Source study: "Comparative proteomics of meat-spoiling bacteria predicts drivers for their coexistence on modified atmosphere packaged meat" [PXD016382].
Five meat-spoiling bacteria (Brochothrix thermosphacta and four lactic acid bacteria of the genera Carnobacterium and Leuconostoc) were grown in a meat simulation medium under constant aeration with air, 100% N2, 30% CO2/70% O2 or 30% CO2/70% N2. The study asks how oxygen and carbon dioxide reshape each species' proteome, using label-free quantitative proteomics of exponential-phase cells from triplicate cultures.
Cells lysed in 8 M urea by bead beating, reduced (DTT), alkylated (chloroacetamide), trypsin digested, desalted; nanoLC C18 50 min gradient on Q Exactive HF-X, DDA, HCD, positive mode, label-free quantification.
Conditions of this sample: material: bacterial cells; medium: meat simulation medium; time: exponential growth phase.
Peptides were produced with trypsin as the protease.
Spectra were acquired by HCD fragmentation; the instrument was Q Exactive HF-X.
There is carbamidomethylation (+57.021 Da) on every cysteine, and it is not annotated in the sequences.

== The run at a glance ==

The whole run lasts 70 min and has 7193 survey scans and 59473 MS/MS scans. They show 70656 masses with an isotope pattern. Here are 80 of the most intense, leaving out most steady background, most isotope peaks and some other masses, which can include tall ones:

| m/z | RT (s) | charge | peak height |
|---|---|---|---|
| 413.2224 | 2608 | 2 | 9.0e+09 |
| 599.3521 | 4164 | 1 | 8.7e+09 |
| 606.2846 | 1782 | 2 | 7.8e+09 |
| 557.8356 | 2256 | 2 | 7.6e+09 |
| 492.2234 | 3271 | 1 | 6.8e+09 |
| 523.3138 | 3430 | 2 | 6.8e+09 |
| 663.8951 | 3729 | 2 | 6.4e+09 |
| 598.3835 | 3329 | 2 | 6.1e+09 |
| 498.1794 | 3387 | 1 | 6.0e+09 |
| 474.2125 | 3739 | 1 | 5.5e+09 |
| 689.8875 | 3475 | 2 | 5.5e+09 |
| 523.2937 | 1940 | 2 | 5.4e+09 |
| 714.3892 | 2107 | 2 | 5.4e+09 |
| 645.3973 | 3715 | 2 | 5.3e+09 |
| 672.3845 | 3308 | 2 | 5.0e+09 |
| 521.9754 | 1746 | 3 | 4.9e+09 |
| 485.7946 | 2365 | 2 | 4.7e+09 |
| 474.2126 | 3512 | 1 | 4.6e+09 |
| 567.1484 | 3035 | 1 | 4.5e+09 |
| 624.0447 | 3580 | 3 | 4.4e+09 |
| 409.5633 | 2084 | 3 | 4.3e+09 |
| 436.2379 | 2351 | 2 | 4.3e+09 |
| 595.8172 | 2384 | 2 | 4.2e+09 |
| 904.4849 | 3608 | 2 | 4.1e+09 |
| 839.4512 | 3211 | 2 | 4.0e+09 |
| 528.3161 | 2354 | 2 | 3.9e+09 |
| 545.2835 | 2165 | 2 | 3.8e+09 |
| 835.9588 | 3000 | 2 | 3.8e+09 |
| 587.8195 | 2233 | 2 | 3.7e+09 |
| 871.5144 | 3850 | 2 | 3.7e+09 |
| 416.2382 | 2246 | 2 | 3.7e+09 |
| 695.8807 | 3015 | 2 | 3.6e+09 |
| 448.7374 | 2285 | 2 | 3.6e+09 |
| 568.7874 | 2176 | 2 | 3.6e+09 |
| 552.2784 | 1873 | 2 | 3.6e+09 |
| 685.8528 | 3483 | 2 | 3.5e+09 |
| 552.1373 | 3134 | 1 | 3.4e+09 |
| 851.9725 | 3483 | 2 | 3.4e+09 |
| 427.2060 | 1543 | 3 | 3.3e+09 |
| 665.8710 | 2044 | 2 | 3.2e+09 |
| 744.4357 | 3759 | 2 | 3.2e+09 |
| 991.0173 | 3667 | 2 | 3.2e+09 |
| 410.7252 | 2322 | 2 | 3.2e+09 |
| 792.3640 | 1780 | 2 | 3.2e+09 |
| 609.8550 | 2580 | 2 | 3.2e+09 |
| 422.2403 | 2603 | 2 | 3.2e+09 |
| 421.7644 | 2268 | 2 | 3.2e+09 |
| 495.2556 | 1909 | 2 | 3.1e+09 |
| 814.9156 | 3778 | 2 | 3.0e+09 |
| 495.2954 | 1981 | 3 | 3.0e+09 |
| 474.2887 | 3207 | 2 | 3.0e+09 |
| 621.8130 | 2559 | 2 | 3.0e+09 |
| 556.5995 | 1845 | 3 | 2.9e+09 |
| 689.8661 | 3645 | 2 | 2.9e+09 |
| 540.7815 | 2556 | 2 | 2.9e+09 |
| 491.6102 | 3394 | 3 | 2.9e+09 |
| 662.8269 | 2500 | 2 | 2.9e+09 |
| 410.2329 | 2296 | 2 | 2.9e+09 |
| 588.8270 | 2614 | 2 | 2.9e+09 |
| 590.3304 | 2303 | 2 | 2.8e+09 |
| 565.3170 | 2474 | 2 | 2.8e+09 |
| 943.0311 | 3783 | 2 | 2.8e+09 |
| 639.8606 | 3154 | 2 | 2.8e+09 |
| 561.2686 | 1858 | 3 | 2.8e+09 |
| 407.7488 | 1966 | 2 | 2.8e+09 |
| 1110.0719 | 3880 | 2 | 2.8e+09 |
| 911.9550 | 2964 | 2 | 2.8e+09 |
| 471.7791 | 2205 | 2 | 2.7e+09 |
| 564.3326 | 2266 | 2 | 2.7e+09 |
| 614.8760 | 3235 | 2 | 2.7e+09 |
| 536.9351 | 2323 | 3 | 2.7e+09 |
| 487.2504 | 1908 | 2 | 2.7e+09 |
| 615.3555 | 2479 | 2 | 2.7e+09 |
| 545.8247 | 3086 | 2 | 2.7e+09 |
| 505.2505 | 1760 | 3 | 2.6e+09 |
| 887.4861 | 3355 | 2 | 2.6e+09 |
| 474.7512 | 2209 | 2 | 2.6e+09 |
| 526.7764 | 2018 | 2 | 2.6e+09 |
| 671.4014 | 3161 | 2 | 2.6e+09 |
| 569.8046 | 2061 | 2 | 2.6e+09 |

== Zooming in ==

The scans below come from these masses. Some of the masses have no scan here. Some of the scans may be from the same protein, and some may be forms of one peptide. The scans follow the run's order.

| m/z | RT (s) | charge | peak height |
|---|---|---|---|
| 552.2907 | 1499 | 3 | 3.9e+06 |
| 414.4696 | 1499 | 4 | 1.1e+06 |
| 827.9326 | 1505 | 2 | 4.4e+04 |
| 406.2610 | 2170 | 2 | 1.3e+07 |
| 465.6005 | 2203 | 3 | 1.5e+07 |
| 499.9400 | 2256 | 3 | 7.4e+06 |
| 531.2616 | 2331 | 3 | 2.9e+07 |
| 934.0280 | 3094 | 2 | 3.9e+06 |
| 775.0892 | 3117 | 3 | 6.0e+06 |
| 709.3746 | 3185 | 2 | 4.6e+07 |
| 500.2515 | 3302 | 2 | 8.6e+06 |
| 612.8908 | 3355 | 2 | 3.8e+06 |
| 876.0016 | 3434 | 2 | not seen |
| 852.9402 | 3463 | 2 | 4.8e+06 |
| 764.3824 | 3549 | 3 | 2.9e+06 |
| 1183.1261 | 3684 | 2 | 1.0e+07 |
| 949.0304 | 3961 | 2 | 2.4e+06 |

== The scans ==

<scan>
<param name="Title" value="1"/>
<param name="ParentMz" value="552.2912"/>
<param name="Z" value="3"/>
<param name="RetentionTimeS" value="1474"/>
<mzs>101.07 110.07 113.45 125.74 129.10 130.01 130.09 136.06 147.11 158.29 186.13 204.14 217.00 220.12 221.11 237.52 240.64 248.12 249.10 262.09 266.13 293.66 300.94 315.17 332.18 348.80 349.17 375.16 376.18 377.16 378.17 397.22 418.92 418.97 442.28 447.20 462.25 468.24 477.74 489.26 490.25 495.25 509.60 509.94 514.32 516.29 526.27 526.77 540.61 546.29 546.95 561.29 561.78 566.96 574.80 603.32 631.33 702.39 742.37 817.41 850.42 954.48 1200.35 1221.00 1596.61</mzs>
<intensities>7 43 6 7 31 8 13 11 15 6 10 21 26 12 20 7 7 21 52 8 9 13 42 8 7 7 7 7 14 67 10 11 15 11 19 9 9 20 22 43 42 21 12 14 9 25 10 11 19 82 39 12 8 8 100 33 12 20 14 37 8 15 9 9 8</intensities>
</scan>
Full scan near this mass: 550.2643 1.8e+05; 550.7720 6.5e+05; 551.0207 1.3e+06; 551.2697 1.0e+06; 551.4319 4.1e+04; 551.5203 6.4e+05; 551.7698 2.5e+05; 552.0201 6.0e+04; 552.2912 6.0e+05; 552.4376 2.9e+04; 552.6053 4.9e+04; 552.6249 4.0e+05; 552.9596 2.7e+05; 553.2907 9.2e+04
Peak identities: 147.11 (y1 +K), 204.14 (y2 +G), 516.29 (y5 +PSQ), 603.32 (y6 +S), 702.39 (y7 +V), 817.41 (y8 +D), 954.48 (y9 +H), 477.74 (y9^2+), 526.27 (y10^2+ +P), 574.80 (y11^2+ +P), 631.33 (y12^2+ +L), 266.13 (b2 +QH), 526.77 (b9^2+), 129.10 (y1-H2O), 130.09 (y1-NH3), 186.13 (y2-H2O), 315.17 (y3-NH3), 248.12 (b2-H2O), 249.10 (b2-NH3), 376.18 (b3-H2O), 377.16 (b3-NH3), 489.26 (b4-H2O), 490.25 (b4-NH3), 293.66 (b5-H2O^2+), 468.24 (b8-H2O^2+), 561.29 (b10-H2O^2+), 561.78 (b10-NH3^2+), 101.07 (a1), 546.29 (prec-H2O^3+), 447.20 (internal PPHD), 110.07 (imm. H)
Sequence: QHQLPPHDVSPSQGK
Reliability: 99%
From: Methyltransferase (CKN69_02120, A0A2R8A1X5)

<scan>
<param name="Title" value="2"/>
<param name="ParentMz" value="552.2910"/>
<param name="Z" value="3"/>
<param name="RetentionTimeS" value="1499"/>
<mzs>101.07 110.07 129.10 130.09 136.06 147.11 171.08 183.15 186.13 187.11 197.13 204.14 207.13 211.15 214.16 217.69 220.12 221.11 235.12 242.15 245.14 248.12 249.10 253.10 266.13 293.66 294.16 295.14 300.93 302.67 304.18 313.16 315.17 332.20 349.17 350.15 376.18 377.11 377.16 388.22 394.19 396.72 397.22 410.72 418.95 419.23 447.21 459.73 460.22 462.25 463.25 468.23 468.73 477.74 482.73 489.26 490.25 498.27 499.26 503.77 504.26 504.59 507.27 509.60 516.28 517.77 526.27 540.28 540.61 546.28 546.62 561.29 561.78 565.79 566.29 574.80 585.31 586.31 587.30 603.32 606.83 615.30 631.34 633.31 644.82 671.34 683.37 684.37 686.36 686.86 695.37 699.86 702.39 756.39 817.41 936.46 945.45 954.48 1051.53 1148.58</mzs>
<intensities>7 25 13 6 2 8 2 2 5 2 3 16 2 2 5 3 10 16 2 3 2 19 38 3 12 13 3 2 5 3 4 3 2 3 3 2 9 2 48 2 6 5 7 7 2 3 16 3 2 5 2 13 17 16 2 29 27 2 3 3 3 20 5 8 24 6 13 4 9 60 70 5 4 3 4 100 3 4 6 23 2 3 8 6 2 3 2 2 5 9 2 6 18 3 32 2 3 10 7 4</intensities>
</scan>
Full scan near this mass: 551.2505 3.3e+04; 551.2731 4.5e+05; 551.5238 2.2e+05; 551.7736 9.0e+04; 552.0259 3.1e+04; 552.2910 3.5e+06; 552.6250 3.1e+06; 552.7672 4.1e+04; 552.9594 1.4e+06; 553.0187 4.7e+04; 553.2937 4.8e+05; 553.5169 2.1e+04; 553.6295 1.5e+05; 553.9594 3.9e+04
The same precursor as scan 1 and at about the same time. The peaks in common include that scan's y6, y7, y8, y9, y9^2+, y10^2+, y11^2+ and y12^2+.
Peak identities: 147.11 (y1 +K), 204.14 (y2 +G), 332.20 (y3 +Q), 419.23 (y4 +S), 516.28 (y5 +P), 603.32 (y6 +S), 702.39 (y7 +V), 817.41 (y8 +D), 954.48 (y9 +H), 477.74 (y9^2+), 1051.53 (y10 +P), 526.27 (y10^2+), 1148.58 (y11 +P), 574.80 (y11^2+), 631.34 (y12^2+ +L), 695.37 (y13^2+ +Q), 509.60 (y14^3+ +H), 266.13 (b2 +QH), 394.19 (b3 +Q), 507.27 (b4 +L), 302.67 (b5^2+ +P), 129.10 (y1-H2O), 130.09 (y1-NH3), 186.13 (y2-H2O), 187.11 (y2-NH3), 315.17 (y3-NH3), 499.26 (y5-NH3), 585.31 (y6-H2O), 684.37 (y7-H2O), 936.46 (y9-H2O), 565.79 (y11-H2O^2+), 566.29 (y11-NH3^2+), 686.36 (y13-H2O^2+), 686.86 (y13-NH3^2+), 248.12 (b2-H2O), 249.10 (b2-NH3), 376.18 (b3-H2O), 377.16 (b3-NH3), 489.26 (b4-H2O), 490.25 (b4-NH3), 245.14 (b4-H2O^2+), 586.31 (b5-H2O), 587.30 (b5-NH3), 293.66 (b5-H2O^2+), 683.37 (b6-H2O), 410.72 (b7-H2O^2+), 468.23 (b8-H2O^2+), 468.73 (b8-NH3^2+), 517.77 (b9-H2O^2+), 561.29 (b10-H2O^2+), 561.78 (b10-NH3^2+), 101.07 (a1), 546.28 (prec-H2O^3+), 546.62 (prec-NH3^3+), 183.15 (internal LP-CO), 207.13 (internal PH-CO), 211.15 (internal LP), 214.16 (internal QL-CO), 235.12 (internal PH), 242.15 (internal QL), 253.10 (internal HD), 295.14 (internal PSQ-H2O), 313.16 (internal PSQ), 350.15 (internal PHD), 447.21 (internal PPHD), 633.31 (internal PPHDVS), 110.07 (imm. H)
Sequence: QHQLPPHDVSPSQGK
Reliability: 99%
From: Methyltransferase (CKN69_02120, A0A2R8A1X5)

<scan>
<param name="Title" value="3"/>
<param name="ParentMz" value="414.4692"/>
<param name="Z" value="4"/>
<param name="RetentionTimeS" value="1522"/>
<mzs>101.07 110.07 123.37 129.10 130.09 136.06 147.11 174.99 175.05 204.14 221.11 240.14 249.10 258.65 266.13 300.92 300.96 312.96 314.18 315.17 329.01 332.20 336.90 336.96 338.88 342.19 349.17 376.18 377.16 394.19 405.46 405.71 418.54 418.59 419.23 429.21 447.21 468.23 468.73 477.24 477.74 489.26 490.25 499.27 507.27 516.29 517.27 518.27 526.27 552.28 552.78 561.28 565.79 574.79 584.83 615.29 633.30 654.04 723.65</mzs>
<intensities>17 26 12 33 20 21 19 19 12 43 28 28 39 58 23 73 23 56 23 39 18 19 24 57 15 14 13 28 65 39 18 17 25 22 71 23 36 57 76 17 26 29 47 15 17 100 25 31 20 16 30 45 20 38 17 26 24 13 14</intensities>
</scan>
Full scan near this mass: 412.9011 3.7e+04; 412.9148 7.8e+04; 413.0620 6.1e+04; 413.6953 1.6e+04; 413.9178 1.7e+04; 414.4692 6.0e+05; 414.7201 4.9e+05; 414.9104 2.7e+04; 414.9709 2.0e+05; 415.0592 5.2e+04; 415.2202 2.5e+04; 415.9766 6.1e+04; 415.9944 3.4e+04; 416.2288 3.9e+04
Same neutral mass as scan 2, at another charge and at about the same time. The peaks in common include scan 2's y1, y2, y3, y4, y5, y9^2+, y10^2+ and y11^2+.
Peak identities: 147.11 (y1 +K), 204.14 (y2 +G), 332.20 (y3 +Q), 419.23 (y4 +S), 516.29 (y5 +P), 258.65 (y5^2+), 477.74 (y9^2+), 526.27 (y10^2+ +P), 574.79 (y11^2+ +P), 266.13 (b2 +QH), 394.19 (b3 +Q), 507.27 (b4 +L), 477.24 (b8^2+), 129.10 (y1-H2O), 130.09 (y1-NH3), 314.18 (y3-H2O), 315.17 (y3-NH3), 468.73 (y9-H2O^2+), 517.27 (y10-H2O^2+), 565.79 (y11-H2O^2+), 249.10 (b2-NH3), 376.18 (b3-H2O), 377.16 (b3-NH3), 489.26 (b4-H2O), 490.25 (b4-NH3), 342.19 (b6-H2O^2+), 468.23 (b8-H2O^2+), 561.28 (b10-H2O^2+), 101.07 (a1), 447.21 (internal PPHD), 110.07 (imm. H)
Sequence: QHQLPPHDVSPSQGK
Reliability: 99%
From: Methyltransferase (CKN69_02120, A0A2R8A1X5)

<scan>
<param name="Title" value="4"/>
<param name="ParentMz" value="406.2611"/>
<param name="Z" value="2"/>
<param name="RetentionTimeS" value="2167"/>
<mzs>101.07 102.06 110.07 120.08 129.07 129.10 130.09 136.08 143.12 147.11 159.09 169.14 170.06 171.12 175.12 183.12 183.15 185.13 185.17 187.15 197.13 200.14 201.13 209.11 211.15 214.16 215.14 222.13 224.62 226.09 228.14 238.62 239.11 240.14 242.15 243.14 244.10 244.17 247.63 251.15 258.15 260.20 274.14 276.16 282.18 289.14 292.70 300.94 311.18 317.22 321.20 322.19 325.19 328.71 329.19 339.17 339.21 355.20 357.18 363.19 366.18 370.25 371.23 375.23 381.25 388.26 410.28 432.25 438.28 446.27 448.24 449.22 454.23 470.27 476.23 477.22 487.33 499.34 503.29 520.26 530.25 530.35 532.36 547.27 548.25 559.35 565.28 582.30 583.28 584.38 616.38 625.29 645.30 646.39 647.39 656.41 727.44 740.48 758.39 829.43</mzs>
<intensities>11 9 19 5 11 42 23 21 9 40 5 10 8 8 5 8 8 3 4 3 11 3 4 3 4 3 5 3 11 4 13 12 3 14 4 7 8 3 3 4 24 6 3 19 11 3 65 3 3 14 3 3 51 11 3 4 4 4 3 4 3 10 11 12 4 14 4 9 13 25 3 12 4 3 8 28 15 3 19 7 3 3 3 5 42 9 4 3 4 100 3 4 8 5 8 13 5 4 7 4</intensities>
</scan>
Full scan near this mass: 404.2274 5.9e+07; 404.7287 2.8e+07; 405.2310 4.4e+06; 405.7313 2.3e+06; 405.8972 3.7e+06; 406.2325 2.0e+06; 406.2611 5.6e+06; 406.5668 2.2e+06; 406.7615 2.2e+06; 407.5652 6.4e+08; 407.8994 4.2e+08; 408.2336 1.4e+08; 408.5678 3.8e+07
Peak identities: 147.11 (y1 +K), 260.20 (y2 +I), 388.26 (y3 +Q), 487.33 (y4 +V), 244.17 (y4^2+), 584.38 (y5 +P), 292.70 (y5^2+), 740.48 (y7 +GV), 129.07 (b2 +AG), 228.14 (b3 +V), 325.19 (b4 +P), 129.10 (y1-H2O), 130.09 (y1-NH3), 370.25 (y3-H2O), 371.23 (y3-NH3), 101.07 (a2), 200.14 (a3), 438.28 (internal PVQI)
Sequence: AGVPVQIK
Reliability: 99%
From: Aspartokinase (MX635_10000, A0AAW8RBD0)

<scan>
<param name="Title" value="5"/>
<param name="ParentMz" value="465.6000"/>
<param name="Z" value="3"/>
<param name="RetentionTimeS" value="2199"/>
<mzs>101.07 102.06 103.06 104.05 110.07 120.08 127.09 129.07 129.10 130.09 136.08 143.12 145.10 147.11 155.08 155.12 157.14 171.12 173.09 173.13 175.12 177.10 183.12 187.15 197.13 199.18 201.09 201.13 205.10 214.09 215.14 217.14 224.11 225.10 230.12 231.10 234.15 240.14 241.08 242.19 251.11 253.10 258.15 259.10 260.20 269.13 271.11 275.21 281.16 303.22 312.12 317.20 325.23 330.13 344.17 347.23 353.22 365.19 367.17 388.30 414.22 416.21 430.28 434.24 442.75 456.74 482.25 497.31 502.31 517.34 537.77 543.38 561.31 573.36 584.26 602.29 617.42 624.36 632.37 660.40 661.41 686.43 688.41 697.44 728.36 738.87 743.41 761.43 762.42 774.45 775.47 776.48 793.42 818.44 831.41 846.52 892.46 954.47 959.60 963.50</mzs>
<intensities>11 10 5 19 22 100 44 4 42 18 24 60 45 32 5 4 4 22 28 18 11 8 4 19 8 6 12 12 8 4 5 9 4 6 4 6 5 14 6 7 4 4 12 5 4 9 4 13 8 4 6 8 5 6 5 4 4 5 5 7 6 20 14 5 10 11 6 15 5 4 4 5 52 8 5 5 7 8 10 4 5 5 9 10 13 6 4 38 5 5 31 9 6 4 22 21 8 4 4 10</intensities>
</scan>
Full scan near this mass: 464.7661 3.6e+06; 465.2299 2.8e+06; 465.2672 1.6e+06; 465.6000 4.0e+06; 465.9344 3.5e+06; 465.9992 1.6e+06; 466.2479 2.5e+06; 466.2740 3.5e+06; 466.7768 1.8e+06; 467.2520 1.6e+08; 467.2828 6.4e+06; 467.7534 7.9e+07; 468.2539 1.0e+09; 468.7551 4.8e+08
Peak identities: 147.11 (y1 +K), 275.21 (y2 +K), 388.30 (y3 +L), 775.47 (y7), 846.52 (y8 +A), 959.60 (y9 +L), 624.36 (y13^2+), 205.10 (b2 +FG), 129.10 (y1-H2O), 130.09 (y1-NH3), 177.10 (a2), 230.12 (internal ASA), 101.07 (imm. Q), 120.08 (imm. F)
Sequence: FGGSSLASATQLKK
Reliability: 99%
From: Aspartokinase (MX635_10000, A0AAW8RBD0)

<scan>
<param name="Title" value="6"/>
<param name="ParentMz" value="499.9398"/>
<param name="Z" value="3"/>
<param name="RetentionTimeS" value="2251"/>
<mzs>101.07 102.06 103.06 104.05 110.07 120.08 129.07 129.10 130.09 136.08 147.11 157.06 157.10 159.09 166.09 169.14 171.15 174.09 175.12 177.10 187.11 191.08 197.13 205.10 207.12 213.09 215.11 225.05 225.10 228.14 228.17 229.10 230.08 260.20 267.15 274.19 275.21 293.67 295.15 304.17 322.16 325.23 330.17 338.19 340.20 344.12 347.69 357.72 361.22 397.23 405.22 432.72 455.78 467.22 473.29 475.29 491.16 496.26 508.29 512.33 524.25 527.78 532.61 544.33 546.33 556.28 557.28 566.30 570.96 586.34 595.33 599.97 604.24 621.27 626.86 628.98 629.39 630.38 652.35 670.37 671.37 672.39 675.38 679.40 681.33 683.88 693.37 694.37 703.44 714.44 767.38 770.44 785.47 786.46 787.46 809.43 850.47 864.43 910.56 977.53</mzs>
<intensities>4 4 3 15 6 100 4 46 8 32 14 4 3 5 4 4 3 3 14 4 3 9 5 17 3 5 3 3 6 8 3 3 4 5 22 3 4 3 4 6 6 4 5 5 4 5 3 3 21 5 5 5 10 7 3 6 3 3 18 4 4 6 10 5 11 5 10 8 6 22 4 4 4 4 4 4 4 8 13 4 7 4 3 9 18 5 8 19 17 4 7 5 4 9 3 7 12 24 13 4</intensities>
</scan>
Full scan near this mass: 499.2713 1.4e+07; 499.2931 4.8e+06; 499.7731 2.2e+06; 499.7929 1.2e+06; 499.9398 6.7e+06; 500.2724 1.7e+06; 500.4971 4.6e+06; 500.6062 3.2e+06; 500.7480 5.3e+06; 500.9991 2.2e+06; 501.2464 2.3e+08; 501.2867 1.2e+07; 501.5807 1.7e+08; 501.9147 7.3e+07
Peak identities: 175.12 (y1 +R), 586.34 (y5), 293.67 (y5^2+), 714.44 (y6 +K), 357.72 (y6^2+), 910.56 (y8 +PV), 455.78 (y8^2+), 512.33 (y9^2+ +L), 626.86 (y11^2+ +ND), 683.88 (y12^2+ +N), 675.38 (y12-NH3^2+), 104.05 (imm. M)
Sequence: MNNDLPVKPLNSR
Reliability: 90%
From: ATP-dependent helicase/nuclease subunit A (addA, A0A7Z8G4J8)
Apparently also in the isolation window: FGVM[+15.9949]ASQLK/2 at m/z 498.77, with 147.11 (y1), 205.10 (b2), 260.20 (y2), 304.17 (b3), 475.29 (y4), 546.33 (y5), 693.37 (y6)

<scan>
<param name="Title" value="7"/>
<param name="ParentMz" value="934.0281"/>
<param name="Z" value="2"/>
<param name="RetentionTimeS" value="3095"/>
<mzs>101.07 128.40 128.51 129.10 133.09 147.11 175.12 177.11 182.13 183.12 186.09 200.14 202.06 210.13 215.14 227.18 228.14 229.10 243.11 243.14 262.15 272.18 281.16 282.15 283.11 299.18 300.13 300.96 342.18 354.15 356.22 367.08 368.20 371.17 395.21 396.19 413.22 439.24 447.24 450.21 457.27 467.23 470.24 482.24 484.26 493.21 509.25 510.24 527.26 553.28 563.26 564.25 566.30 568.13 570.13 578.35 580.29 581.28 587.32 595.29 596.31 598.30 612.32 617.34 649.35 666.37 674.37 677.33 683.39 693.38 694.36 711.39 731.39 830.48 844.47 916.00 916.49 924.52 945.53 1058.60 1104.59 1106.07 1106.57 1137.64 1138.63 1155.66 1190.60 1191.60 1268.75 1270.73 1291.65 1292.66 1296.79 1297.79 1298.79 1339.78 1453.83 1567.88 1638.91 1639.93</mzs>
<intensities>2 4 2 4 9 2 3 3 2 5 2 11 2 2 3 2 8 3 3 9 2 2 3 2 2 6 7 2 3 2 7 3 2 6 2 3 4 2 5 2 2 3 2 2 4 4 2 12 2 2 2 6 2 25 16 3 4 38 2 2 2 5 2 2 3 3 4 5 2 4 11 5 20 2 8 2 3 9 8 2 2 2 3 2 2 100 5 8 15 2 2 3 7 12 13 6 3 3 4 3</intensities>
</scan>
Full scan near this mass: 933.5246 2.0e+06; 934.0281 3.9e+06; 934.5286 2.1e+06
Peak identities: 175.12 (y1 +R), 262.15 (y2 +S), 447.24 (y4 +GQ), 617.34 (y6 +GI), 674.37 (y7 +G), 731.39 (y8 +G), 844.47 (y9 +I), 945.53 (y10 +T), 1058.60 (y11 +L), 1155.66 (y12 +P), 1268.75 (y13 +L), 1339.78 (y14 +A), 1453.83 (y15 +N), 1567.88 (y16 +N), 1638.91 (y17 +A), 228.14 (b2 +QV), 299.18 (b3 +A), 413.22 (b4 +N), 527.26 (b5 +N), 598.30 (b6 +A), 711.39 (b7 +L), 1138.63 (y12-NH3), 210.13 (b2-H2O), 281.16 (b3-H2O), 282.15 (b3-NH3), 395.21 (b4-H2O), 396.19 (b4-NH3), 509.25 (b5-H2O), 510.24 (b5-NH3), 580.29 (b6-H2O), 581.28 (b6-NH3), 693.38 (b7-H2O), 694.36 (b7-NH3), 101.07 (a1), 200.14 (a2), 683.39 (a7), 924.52 (prec-H2O^2+), 186.09 (internal AN), 215.14 (internal LT), 229.10 (internal NN), 300.13 (internal ANN), 371.17 (internal ANNA)
Sequence: QVANNALPLTIGGGIGQSR with an M+1 precursor
Reliability: 99%
From: Aspartate--ammonia ligase (asnA, A0AAW8R766)

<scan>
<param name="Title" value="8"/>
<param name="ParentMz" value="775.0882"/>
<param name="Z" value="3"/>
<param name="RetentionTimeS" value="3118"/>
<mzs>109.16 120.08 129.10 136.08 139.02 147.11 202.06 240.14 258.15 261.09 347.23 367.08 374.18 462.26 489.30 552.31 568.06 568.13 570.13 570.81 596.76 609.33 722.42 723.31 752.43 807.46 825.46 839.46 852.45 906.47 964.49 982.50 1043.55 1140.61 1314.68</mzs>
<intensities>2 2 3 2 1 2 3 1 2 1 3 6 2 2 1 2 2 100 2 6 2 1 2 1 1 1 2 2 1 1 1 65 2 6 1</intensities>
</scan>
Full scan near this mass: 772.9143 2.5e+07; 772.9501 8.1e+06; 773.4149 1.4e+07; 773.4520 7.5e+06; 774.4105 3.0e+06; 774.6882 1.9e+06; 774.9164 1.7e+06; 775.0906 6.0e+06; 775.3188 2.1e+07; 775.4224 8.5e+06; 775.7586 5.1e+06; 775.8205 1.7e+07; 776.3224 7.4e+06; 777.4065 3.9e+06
Peak identities: 147.11 (y1 +K), 552.31 (y4 +YIE), 752.43 (y6 +SI), 839.46 (y7 +S), 1043.55 (y9 +GF), 1140.61 (y10 +P), 570.81 (y10^2+), 1314.68 (y12 +SS), 258.15 (b2 +EK), 825.46 (b9), 129.10 (y1-H2O), 240.14 (b2-H2O), 120.08 (imm. F), 136.08 (imm. Y)
Sequence: EKSPGAVVGIASSPGFSSIYIEK
Reliability: 90%
From: Aspartokinase (MX635_10000, A0AAW8RBD0)

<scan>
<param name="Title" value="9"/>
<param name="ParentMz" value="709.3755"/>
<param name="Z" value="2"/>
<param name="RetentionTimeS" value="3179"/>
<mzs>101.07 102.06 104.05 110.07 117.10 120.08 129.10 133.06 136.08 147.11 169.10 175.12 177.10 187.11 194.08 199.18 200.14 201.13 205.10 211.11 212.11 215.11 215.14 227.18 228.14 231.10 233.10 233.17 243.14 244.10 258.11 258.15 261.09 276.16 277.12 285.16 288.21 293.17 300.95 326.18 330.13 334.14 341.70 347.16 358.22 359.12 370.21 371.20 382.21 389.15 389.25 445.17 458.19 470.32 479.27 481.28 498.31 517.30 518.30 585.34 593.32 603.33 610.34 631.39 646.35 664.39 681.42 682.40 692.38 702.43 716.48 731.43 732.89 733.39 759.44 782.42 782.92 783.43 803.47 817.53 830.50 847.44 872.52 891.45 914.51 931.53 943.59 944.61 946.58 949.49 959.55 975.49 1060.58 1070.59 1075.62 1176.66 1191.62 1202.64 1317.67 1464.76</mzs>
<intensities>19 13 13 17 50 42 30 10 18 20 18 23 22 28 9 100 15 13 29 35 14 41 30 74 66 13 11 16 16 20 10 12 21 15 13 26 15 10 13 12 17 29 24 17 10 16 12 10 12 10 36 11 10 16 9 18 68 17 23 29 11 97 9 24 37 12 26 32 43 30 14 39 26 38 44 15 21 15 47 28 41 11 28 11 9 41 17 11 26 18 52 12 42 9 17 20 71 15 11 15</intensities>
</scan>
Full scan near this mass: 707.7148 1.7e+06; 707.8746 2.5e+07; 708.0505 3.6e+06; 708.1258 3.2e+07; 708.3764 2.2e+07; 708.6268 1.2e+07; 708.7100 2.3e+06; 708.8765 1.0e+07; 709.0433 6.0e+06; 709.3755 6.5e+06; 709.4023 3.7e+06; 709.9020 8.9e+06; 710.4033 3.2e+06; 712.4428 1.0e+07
Peak identities: 147.11 (y1 +K), 276.16 (y2 +E), 517.30 (y4 +QL), 646.35 (y5 +E), 759.44 (y6 +L), 872.52 (y7 +L), 959.55 (y8 +S), 1202.64 (y10 +DQ), 1317.67 (y11 +D), 215.11 (b2 +VD), 330.13 (b3 +D), 458.19 (b4 +Q), 129.10 (y1-H2O), 258.15 (y2-H2O), 1070.59 (y9-NH3), 187.11 (a2), 101.07 (imm. Q), 102.06 (imm. E), 518.30 (y4 13C)
Sequence: VDDQSLLEQLEK with an M+1 precursor
Reliability: 90%
From: Aspartate--ammonia ligase (asnA, A0AAW8R766)

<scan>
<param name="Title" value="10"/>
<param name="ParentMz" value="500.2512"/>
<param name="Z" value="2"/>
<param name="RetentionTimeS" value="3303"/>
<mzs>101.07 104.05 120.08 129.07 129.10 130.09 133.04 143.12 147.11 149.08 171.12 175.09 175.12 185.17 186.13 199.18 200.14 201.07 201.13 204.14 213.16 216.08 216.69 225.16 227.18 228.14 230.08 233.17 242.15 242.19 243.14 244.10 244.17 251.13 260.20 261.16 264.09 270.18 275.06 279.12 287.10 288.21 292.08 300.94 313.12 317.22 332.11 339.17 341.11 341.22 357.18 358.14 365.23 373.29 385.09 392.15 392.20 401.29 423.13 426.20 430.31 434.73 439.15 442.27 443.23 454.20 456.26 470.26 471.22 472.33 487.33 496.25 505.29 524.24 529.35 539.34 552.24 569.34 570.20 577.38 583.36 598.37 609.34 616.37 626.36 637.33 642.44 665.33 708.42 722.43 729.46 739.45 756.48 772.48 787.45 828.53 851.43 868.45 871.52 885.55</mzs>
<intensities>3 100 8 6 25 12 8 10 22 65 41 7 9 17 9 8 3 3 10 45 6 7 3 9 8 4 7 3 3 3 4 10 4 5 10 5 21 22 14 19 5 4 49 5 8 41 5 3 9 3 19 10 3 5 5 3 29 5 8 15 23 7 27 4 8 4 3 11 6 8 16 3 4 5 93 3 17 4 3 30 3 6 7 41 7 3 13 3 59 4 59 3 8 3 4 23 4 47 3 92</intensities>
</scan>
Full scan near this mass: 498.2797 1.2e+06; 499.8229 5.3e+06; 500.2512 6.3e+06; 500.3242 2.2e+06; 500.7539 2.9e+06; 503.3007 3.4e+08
Peak identities: 147.11 (y1 +K), 204.14 (y2 +G), 317.22 (y3 +L), 430.31 (y4 +L), 577.38 (y5 +F), 708.42 (y6 +M), 868.45 (y7 +C), 434.73 (y7^2+), 292.08 (b2 +MC), 423.13 (b3 +M), 570.20 (b4 +F), 129.10 (y1-H2O), 130.09 (y1-NH3), 186.13 (y2-H2O), 851.43 (y7-NH3), 264.09 (a2), 392.20 (internal MFL), 439.15 (internal CMF), 505.29 (internal MFLL), 552.24 (internal CMFL), 104.05 (imm. M), 120.08 (imm. F), 133.04 (imm. C(cam))
Sequence: MCMFLLGK
Reliability: 99%
From: Aspartate--ammonia ligase (asnA, A0AAW8R766)
Apparently also in the isolation window: IGVIENLLK/2 at m/z 499.82, with 171.12 (b2), 260.20 (y2), 270.18 (b3), 373.29 (y3), 487.33 (y4), 616.37 (y5), 626.36 (b6), 729.46 (y6), 739.45 (b7), 828.53 (y7), 885.55 (y8)

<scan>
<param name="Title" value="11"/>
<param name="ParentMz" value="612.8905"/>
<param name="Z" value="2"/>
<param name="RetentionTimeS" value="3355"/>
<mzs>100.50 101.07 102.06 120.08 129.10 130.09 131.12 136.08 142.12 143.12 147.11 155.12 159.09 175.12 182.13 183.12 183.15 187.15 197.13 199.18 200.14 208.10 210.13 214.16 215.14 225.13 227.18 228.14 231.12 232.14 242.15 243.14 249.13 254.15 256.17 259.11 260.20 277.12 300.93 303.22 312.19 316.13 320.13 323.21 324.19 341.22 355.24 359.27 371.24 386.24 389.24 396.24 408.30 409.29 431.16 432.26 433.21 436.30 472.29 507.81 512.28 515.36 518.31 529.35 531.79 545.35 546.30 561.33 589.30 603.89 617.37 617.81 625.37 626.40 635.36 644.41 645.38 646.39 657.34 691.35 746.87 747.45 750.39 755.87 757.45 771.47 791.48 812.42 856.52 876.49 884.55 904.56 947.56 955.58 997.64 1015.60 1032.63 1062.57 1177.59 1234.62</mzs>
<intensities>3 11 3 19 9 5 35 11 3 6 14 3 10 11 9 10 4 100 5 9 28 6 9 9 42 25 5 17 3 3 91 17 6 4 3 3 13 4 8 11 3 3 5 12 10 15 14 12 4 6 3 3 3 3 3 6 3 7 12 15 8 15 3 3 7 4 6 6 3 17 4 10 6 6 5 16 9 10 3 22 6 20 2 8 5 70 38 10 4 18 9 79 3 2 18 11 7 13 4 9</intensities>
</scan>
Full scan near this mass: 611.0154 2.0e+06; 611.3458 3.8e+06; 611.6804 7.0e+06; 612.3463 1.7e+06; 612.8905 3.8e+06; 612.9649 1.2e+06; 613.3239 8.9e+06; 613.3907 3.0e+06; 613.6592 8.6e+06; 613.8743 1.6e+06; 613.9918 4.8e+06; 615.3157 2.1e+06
Peak identities: 147.11 (y1 +K), 260.20 (y2 +L), 561.33 (y5 +TAE), 771.47 (y7 +PL), 386.24 (y7^2+), 884.55 (y8 +I), 997.64 (y9 +L), 228.14 (b2 +QV), 341.22 (b3 +L), 129.10 (y1-H2O), 130.09 (y1-NH3), 371.24 (y3-H2O), 210.13 (b2-H2O), 323.21 (b3-H2O), 324.19 (b3-NH3), 436.30 (b4-H2O), 947.56 (b9-H2O), 101.07 (a1), 200.14 (a2), 603.89 (prec-H2O^2+), 512.28 (internal PLTAE), 625.37 (internal PLTAEL), 102.06 (imm. E)
Sequence: QVLIPLTAELK
Reliability: 99%
From: histidine kinase (CKN69_10155, A0A7Z8CX84)
Apparently also in the isolation window: TIIEFGDWETTLEKR/3 at m/z 613.32, with 175.12 (y1), 215.14 (b2), 303.22 (y2), 432.26 (y3), 545.35 (y4), 876.49 (y7), 1062.57 (y8), 1177.59 (y9), 1234.62 (y10)

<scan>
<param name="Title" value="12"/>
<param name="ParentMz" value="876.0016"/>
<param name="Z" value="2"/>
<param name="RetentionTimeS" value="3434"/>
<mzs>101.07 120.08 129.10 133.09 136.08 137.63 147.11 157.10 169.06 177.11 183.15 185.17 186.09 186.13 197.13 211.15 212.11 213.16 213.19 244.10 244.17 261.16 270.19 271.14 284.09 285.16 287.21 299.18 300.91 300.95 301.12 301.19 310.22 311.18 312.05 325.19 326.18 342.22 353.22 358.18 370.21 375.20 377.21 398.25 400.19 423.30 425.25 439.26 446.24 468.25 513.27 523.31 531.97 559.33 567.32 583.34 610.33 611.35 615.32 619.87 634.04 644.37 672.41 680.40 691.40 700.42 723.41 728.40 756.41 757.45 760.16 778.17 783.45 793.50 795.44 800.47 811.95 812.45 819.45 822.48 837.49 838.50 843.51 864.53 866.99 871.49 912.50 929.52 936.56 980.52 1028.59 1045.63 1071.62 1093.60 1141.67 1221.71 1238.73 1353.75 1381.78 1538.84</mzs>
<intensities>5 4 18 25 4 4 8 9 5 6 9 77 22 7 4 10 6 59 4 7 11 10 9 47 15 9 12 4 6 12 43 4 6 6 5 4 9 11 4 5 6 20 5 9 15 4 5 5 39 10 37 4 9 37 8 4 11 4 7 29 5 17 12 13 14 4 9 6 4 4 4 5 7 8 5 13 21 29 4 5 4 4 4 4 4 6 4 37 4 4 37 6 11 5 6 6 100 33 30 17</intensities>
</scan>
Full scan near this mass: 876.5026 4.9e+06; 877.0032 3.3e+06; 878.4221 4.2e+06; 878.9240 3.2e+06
Peak identities: 147.11 (y1 +K), 261.16 (y2 +N), 375.20 (y3 +N), 446.24 (y4 +A), 559.33 (y5 +L), 672.41 (y6 +I), 800.47 (y7 +Q), 929.52 (y8 +E), 1028.59 (y9 +V), 1141.67 (y10 +I), 1238.73 (y11 +P), 619.87 (y11^2+), 1353.75 (y12 +D), 1538.84 (y14 +GQ), 819.45 (y15^2+ +V), 213.16 (b2 +LV), 270.19 (b3 +G), 513.27 (b5 +QD), 610.33 (b6 +P), 723.41 (b7 +I), 822.48 (b8 +V), 129.10 (y1-H2O), 358.18 (y3-NH3), 783.45 (y7-NH3), 912.50 (y8-NH3), 1221.71 (y11-NH3), 611.35 (y11-NH3^2+), 185.17 (a2), 866.99 (prec-H2O^2+), 183.15 (internal PI-CO), 186.09 (internal GQ), 211.15 (internal PI), 244.10 (internal QD), 285.16 (internal VGQ), 299.18 (internal LAN), 301.12 (internal GQD), 310.22 (internal PIV), 326.18 (internal DPI), 400.19 (internal VGQD), 425.25 (internal DPIV), 439.26 (internal PIVE), 567.32 (internal PIVEQ), 680.40 (internal PIVEQI), 101.07 (imm. Q)
Sequence: LVGQDPIVEQILANNK
Reliability: 99%
From: Methyltransferase (CKN69_02120, A0A2R8A1X5)
Apparently also in the isolation window: GVNVPNVSINLPGITEK/2 at m/z 876.00, with 157.10 (b2), 271.14 (b3), 370.21 (b4), 377.21 (y3), 644.37 (y6), 757.45 (y7), 1071.62 (y10), 1381.78 (y13)

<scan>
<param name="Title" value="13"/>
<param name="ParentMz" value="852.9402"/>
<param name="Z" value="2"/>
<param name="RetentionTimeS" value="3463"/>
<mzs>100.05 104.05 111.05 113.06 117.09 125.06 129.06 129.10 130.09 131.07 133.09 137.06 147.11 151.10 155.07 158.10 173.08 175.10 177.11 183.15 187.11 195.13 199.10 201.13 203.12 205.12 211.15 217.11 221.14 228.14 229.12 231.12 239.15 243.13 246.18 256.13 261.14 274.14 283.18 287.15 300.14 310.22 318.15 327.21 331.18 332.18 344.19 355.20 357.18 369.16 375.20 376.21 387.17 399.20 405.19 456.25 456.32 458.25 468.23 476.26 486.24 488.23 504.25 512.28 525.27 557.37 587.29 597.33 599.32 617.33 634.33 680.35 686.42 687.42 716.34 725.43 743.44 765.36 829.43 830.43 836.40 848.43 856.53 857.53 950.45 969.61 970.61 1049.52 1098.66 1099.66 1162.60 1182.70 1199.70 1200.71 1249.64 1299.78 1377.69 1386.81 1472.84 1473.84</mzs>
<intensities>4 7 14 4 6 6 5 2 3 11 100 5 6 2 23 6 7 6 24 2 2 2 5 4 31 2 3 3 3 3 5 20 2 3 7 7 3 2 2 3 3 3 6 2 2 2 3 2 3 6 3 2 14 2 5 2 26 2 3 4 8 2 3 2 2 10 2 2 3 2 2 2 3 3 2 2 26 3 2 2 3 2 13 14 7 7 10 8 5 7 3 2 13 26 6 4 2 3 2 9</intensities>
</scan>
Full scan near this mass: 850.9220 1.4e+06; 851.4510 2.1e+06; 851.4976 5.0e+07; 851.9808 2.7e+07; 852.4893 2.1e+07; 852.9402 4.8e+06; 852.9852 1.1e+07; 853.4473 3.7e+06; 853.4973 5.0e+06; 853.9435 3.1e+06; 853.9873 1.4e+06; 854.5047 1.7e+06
Peak identities: 634.33 (y6), 765.36 (y7 +M), 836.40 (y8 +A), 950.45 (y9 +N), 1049.52 (y10 +V), 1162.60 (y11 +L), 1249.64 (y12 +S), 1377.69 (y13 +Q), 229.12 (b2 +EV), 456.25 (b4 +VQ), 680.35 (y13-H2O^2+), 525.27 (b5-H2O), 201.13 (a2), 104.05 (imm. M)
Sequence: EVVQSLVNAMAETASR
Reliability: 90%
From: Aspartate--ammonia ligase (asnA, A0AAW8R766)
Apparently also in the isolation window: MVSSVTELIGETPIVK/2 at m/z 851.98, with 147.11 (y1), 231.12 (b2), 246.18 (y2), 318.15 (b3), 405.19 (b4), 456.32 (y4), 557.37 (y5), 686.42 (y6), 743.44 (y7), 856.53 (y8), 969.61 (y9), 1098.66 (y10), 1199.70 (y11), 1472.84 (y14)

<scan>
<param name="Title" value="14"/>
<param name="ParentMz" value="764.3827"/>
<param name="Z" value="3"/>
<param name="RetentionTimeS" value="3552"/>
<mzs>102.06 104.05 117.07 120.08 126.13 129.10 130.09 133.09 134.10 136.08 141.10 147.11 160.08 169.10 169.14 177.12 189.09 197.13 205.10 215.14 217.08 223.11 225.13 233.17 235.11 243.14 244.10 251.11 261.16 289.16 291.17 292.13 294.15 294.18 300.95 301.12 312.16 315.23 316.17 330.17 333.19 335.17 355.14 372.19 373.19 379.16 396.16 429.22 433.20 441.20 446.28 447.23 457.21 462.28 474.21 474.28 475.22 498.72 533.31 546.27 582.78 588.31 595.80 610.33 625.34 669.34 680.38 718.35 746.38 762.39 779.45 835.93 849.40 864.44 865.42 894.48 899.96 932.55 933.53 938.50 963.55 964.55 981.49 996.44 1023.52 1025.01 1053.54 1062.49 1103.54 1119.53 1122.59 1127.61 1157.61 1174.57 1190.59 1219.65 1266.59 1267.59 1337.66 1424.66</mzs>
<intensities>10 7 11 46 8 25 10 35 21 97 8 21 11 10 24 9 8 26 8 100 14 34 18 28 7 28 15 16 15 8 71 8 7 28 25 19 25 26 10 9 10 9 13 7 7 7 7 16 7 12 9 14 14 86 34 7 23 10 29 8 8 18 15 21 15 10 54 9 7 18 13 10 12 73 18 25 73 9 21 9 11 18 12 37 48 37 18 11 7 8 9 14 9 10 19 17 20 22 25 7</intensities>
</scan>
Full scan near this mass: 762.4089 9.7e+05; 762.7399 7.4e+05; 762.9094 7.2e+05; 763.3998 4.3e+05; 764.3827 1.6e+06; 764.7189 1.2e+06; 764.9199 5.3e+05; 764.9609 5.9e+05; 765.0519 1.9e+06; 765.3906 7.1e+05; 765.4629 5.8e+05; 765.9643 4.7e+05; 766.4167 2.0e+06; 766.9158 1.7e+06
Peak identities: 147.11 (y1 +K), 294.18 (y2 +F), 462.28 (y4 +PA), 625.34 (y5 +Y), 938.50 (y8 +EAL), 1053.54 (y9 +D), 1190.59 (y10 +H), 595.80 (y10^2+), 1337.66 (y11 +F), 669.34 (y11^2+), 762.39 (y13^2+ +SV), 835.93 (y14^2+ +F), 864.44 (y15^2+ +G), 899.96 (y16^2+ +A), 981.49 (y17^2+ +Y), 1025.01 (y18^2+ +S), 243.14 (b2 +EL), 330.17 (b3 +S), 129.10 (y1-H2O), 130.09 (y1-NH3), 225.13 (b2-H2O), 312.16 (b3-H2O), 475.22 (b4-H2O), 546.27 (b5-H2O), 102.06 (a1), 215.14 (a2), 141.10 (internal PA-CO), 169.10 (internal PA), 205.10 (internal GF), 223.11 (internal SY-CO), 235.11 (internal YA), 251.11 (internal SY), 292.13 (internal YAG), 316.17 (internal PAF), 379.16 (internal SYAG), 120.08 (imm. F), 136.08 (imm. Y)
Sequence: ELSYAGFSVFHDEALYPAFK
Reliability: 99%
From: Aspartokinase (MX635_10000, A0AAW8RBD0)

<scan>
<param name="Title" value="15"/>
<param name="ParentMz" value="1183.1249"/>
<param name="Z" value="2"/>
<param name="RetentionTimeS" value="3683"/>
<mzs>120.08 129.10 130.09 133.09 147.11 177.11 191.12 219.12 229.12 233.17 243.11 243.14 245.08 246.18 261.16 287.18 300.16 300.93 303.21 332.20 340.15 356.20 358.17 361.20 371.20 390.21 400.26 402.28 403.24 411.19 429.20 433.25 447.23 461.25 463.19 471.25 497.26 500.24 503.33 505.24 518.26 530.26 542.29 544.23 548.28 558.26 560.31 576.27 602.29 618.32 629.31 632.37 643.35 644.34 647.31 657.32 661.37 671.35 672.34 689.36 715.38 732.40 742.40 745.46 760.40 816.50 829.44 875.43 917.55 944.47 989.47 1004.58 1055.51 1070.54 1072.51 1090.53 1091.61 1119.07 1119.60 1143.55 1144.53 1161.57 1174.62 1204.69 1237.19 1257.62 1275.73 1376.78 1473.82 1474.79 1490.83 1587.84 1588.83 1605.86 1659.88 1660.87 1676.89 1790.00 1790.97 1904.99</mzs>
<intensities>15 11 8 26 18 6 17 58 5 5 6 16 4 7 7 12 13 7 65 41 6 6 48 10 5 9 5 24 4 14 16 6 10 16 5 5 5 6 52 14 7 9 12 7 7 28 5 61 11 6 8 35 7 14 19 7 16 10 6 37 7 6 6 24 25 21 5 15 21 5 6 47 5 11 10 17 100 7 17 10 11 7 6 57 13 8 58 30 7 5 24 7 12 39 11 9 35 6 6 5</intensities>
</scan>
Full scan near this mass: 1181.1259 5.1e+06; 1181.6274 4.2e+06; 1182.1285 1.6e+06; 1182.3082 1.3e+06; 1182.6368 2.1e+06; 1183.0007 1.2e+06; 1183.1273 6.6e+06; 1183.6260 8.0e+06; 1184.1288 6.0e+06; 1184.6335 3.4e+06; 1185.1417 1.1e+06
Peak identities: 147.11 (y1 +K), 246.18 (y2 +V), 303.21 (y3 +G), 402.28 (y4 +V), 503.33 (y5 +T), 632.37 (y6 +E), 745.46 (y7 +L), 816.50 (y8 +A), 917.55 (y9 +T), 1004.58 (y10 +S), 1091.61 (y11 +S), 1204.69 (y12 +L), 1275.73 (y13 +A), 1376.78 (y14 +T), 1490.83 (y15 +N), 1605.86 (y16 +D), 1676.89 (y17 +A), 219.12 (b2 +AF), 332.20 (b3 +I), 461.25 (b4 +E), 576.27 (b5 +D), 689.36 (b6 +L), 760.40 (b7 +A), 875.43 (b8 +D), 989.47 (b9 +N), 1090.53 (b10 +T), 1161.57 (b11 +A), 129.10 (y1-H2O), 130.09 (y1-NH3), 1587.84 (y16-H2O), 1588.83 (y16-NH3), 558.26 (b5-H2O), 671.35 (b6-H2O), 1072.51 (b10-H2O), 1143.55 (b11-H2O), 1144.53 (b11-NH3), 1257.62 (b12-NH3), 191.12 (a2), 548.28 (a5), 661.37 (a6), 732.40 (a7), 1174.62 (prec-NH3^2+), 229.12 (internal DL), 233.17 (internal FI-CO), 243.14 (internal IE), 245.08 (internal ED), 261.16 (internal FI), 300.16 (internal DLA), 340.15 (internal IED-H2O), 358.17 (internal IED), 390.21 (internal FIE), 429.20 (internal EDLA), 471.25 (internal IEDL), 505.24 (internal FIED), 120.08 (imm. F)
Sequence: AFIEDLADNTALSSTALETVGVK
Reliability: 99%
From: Methyltransferase (CKN69_02120, A0A2R8A1X5)

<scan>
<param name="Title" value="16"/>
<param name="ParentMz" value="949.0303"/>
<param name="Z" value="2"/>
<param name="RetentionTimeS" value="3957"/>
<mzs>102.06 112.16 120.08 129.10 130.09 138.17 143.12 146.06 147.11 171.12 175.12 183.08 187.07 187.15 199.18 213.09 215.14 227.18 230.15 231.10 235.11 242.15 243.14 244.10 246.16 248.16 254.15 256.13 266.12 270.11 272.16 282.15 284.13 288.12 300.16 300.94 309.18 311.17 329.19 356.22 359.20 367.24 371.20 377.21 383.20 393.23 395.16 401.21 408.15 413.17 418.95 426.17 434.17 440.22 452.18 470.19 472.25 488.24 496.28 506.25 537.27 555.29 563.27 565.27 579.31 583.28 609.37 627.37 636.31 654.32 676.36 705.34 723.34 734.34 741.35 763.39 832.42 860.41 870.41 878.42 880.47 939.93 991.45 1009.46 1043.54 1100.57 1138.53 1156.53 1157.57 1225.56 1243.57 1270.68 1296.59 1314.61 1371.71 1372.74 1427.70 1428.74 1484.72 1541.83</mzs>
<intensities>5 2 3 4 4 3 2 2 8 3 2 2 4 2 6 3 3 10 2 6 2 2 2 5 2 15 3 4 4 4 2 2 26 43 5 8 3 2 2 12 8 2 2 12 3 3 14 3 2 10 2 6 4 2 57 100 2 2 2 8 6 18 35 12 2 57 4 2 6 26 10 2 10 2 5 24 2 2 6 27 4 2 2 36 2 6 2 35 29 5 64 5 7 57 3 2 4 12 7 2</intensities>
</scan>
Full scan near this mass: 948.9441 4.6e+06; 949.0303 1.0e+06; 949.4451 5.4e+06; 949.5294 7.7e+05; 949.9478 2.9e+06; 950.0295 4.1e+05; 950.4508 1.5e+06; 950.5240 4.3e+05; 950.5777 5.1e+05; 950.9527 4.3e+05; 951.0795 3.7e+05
Peak identities: 175.12 (y1 +R), 246.16 (y2 +A), 393.23 (y3 +F), 579.31 (y4 +W), 880.47 (y7 +STL), 1043.54 (y8 +Y), 1100.57 (y9 +G), 1157.57 (y10 +G), 1270.68 (y11 +L), 1371.71 (y12 +T), 1428.74 (y13 +G), 1541.83 (y14 +I), 227.18 (b2 +IL), 356.22 (b3 +E), 627.37 (b6 +IGT), 609.37 (b6-H2O), 199.18 (a2), 102.06 (imm. E), 120.08 (imm. F)
Sequence: ILEIGTLGGYSTLWFAR
Reliability: 90%
From: Methyltransferase (CKN69_02120, A0A2R8A1X5)

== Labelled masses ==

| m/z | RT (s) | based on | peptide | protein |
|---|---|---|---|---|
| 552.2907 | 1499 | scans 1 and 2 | QHQLPPHDVSPSQGK | Methyltransferase (A0A2R8A1X5) |
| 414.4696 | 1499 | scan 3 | QHQLPPHDVSPSQGK | Methyltransferase (A0A2R8A1X5) |
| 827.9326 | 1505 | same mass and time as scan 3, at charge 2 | QHQLPPHDVSPSQGK | Methyltransferase (A0A2R8A1X5) |
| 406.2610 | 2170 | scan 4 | AGVPVQIK | Aspartokinase (A0AAW8RBD0) |
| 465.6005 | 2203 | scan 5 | FGGSSLASATQLKK | Aspartokinase (A0AAW8RBD0) |
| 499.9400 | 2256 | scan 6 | MNNDLPVKPLNSR | addA |
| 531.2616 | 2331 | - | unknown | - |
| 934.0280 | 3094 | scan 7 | QVANNALPLTIGGGIGQSR with an M+1 precursor | asnA |
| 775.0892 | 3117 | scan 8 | EKSPGAVVGIASSPGFSSIYIEK | Aspartokinase (A0AAW8RBD0) |
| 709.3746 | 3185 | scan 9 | VDDQSLLEQLEK with an M+1 precursor | asnA |
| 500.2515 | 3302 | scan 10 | MCMFLLGK | asnA |
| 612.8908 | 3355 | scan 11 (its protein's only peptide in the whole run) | QVLIPLTAELK | histidine kinase (A0A7Z8CX84) (rests on one peptide) |
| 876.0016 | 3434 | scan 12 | LVGQDPIVEQILANNK | Methyltransferase (A0A2R8A1X5) |
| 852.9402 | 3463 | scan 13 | EVVQSLVNAMAETASR | asnA |
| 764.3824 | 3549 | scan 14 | ELSYAGFSVFHDEALYPAFK | Aspartokinase (A0AAW8RBD0) |
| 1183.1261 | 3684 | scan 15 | AFIEDLADNTALSSTALETVGVK | Methyltransferase (A0A2R8A1X5) |
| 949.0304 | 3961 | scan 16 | ILEIGTLGGYSTLWFAR | Methyltransferase (A0A2R8A1X5) |

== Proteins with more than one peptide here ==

- Scans 1, 2, 3, 12, 15 and 16: 4 peptides of Methyltransferase (CKN69_02120, A0A2R8A1X5). These scans cover residues 16-46, 60-76 and 187-209 of its 221 residues.
- Scans 4, 5, 8 and 14: 4 peptides of Aspartokinase (MX635_10000, A0AAW8RBD0). These scans cover residues 6-19, 248-275 and 292-314 of its 449 residues.
- Scans 7, 9, 10 and 13: 4 peptides of Aspartate--ammonia ligase (asnA, A0AAW8R766). These scans cover residues 144-159, 257-268 and 282-308 of its 334 residues.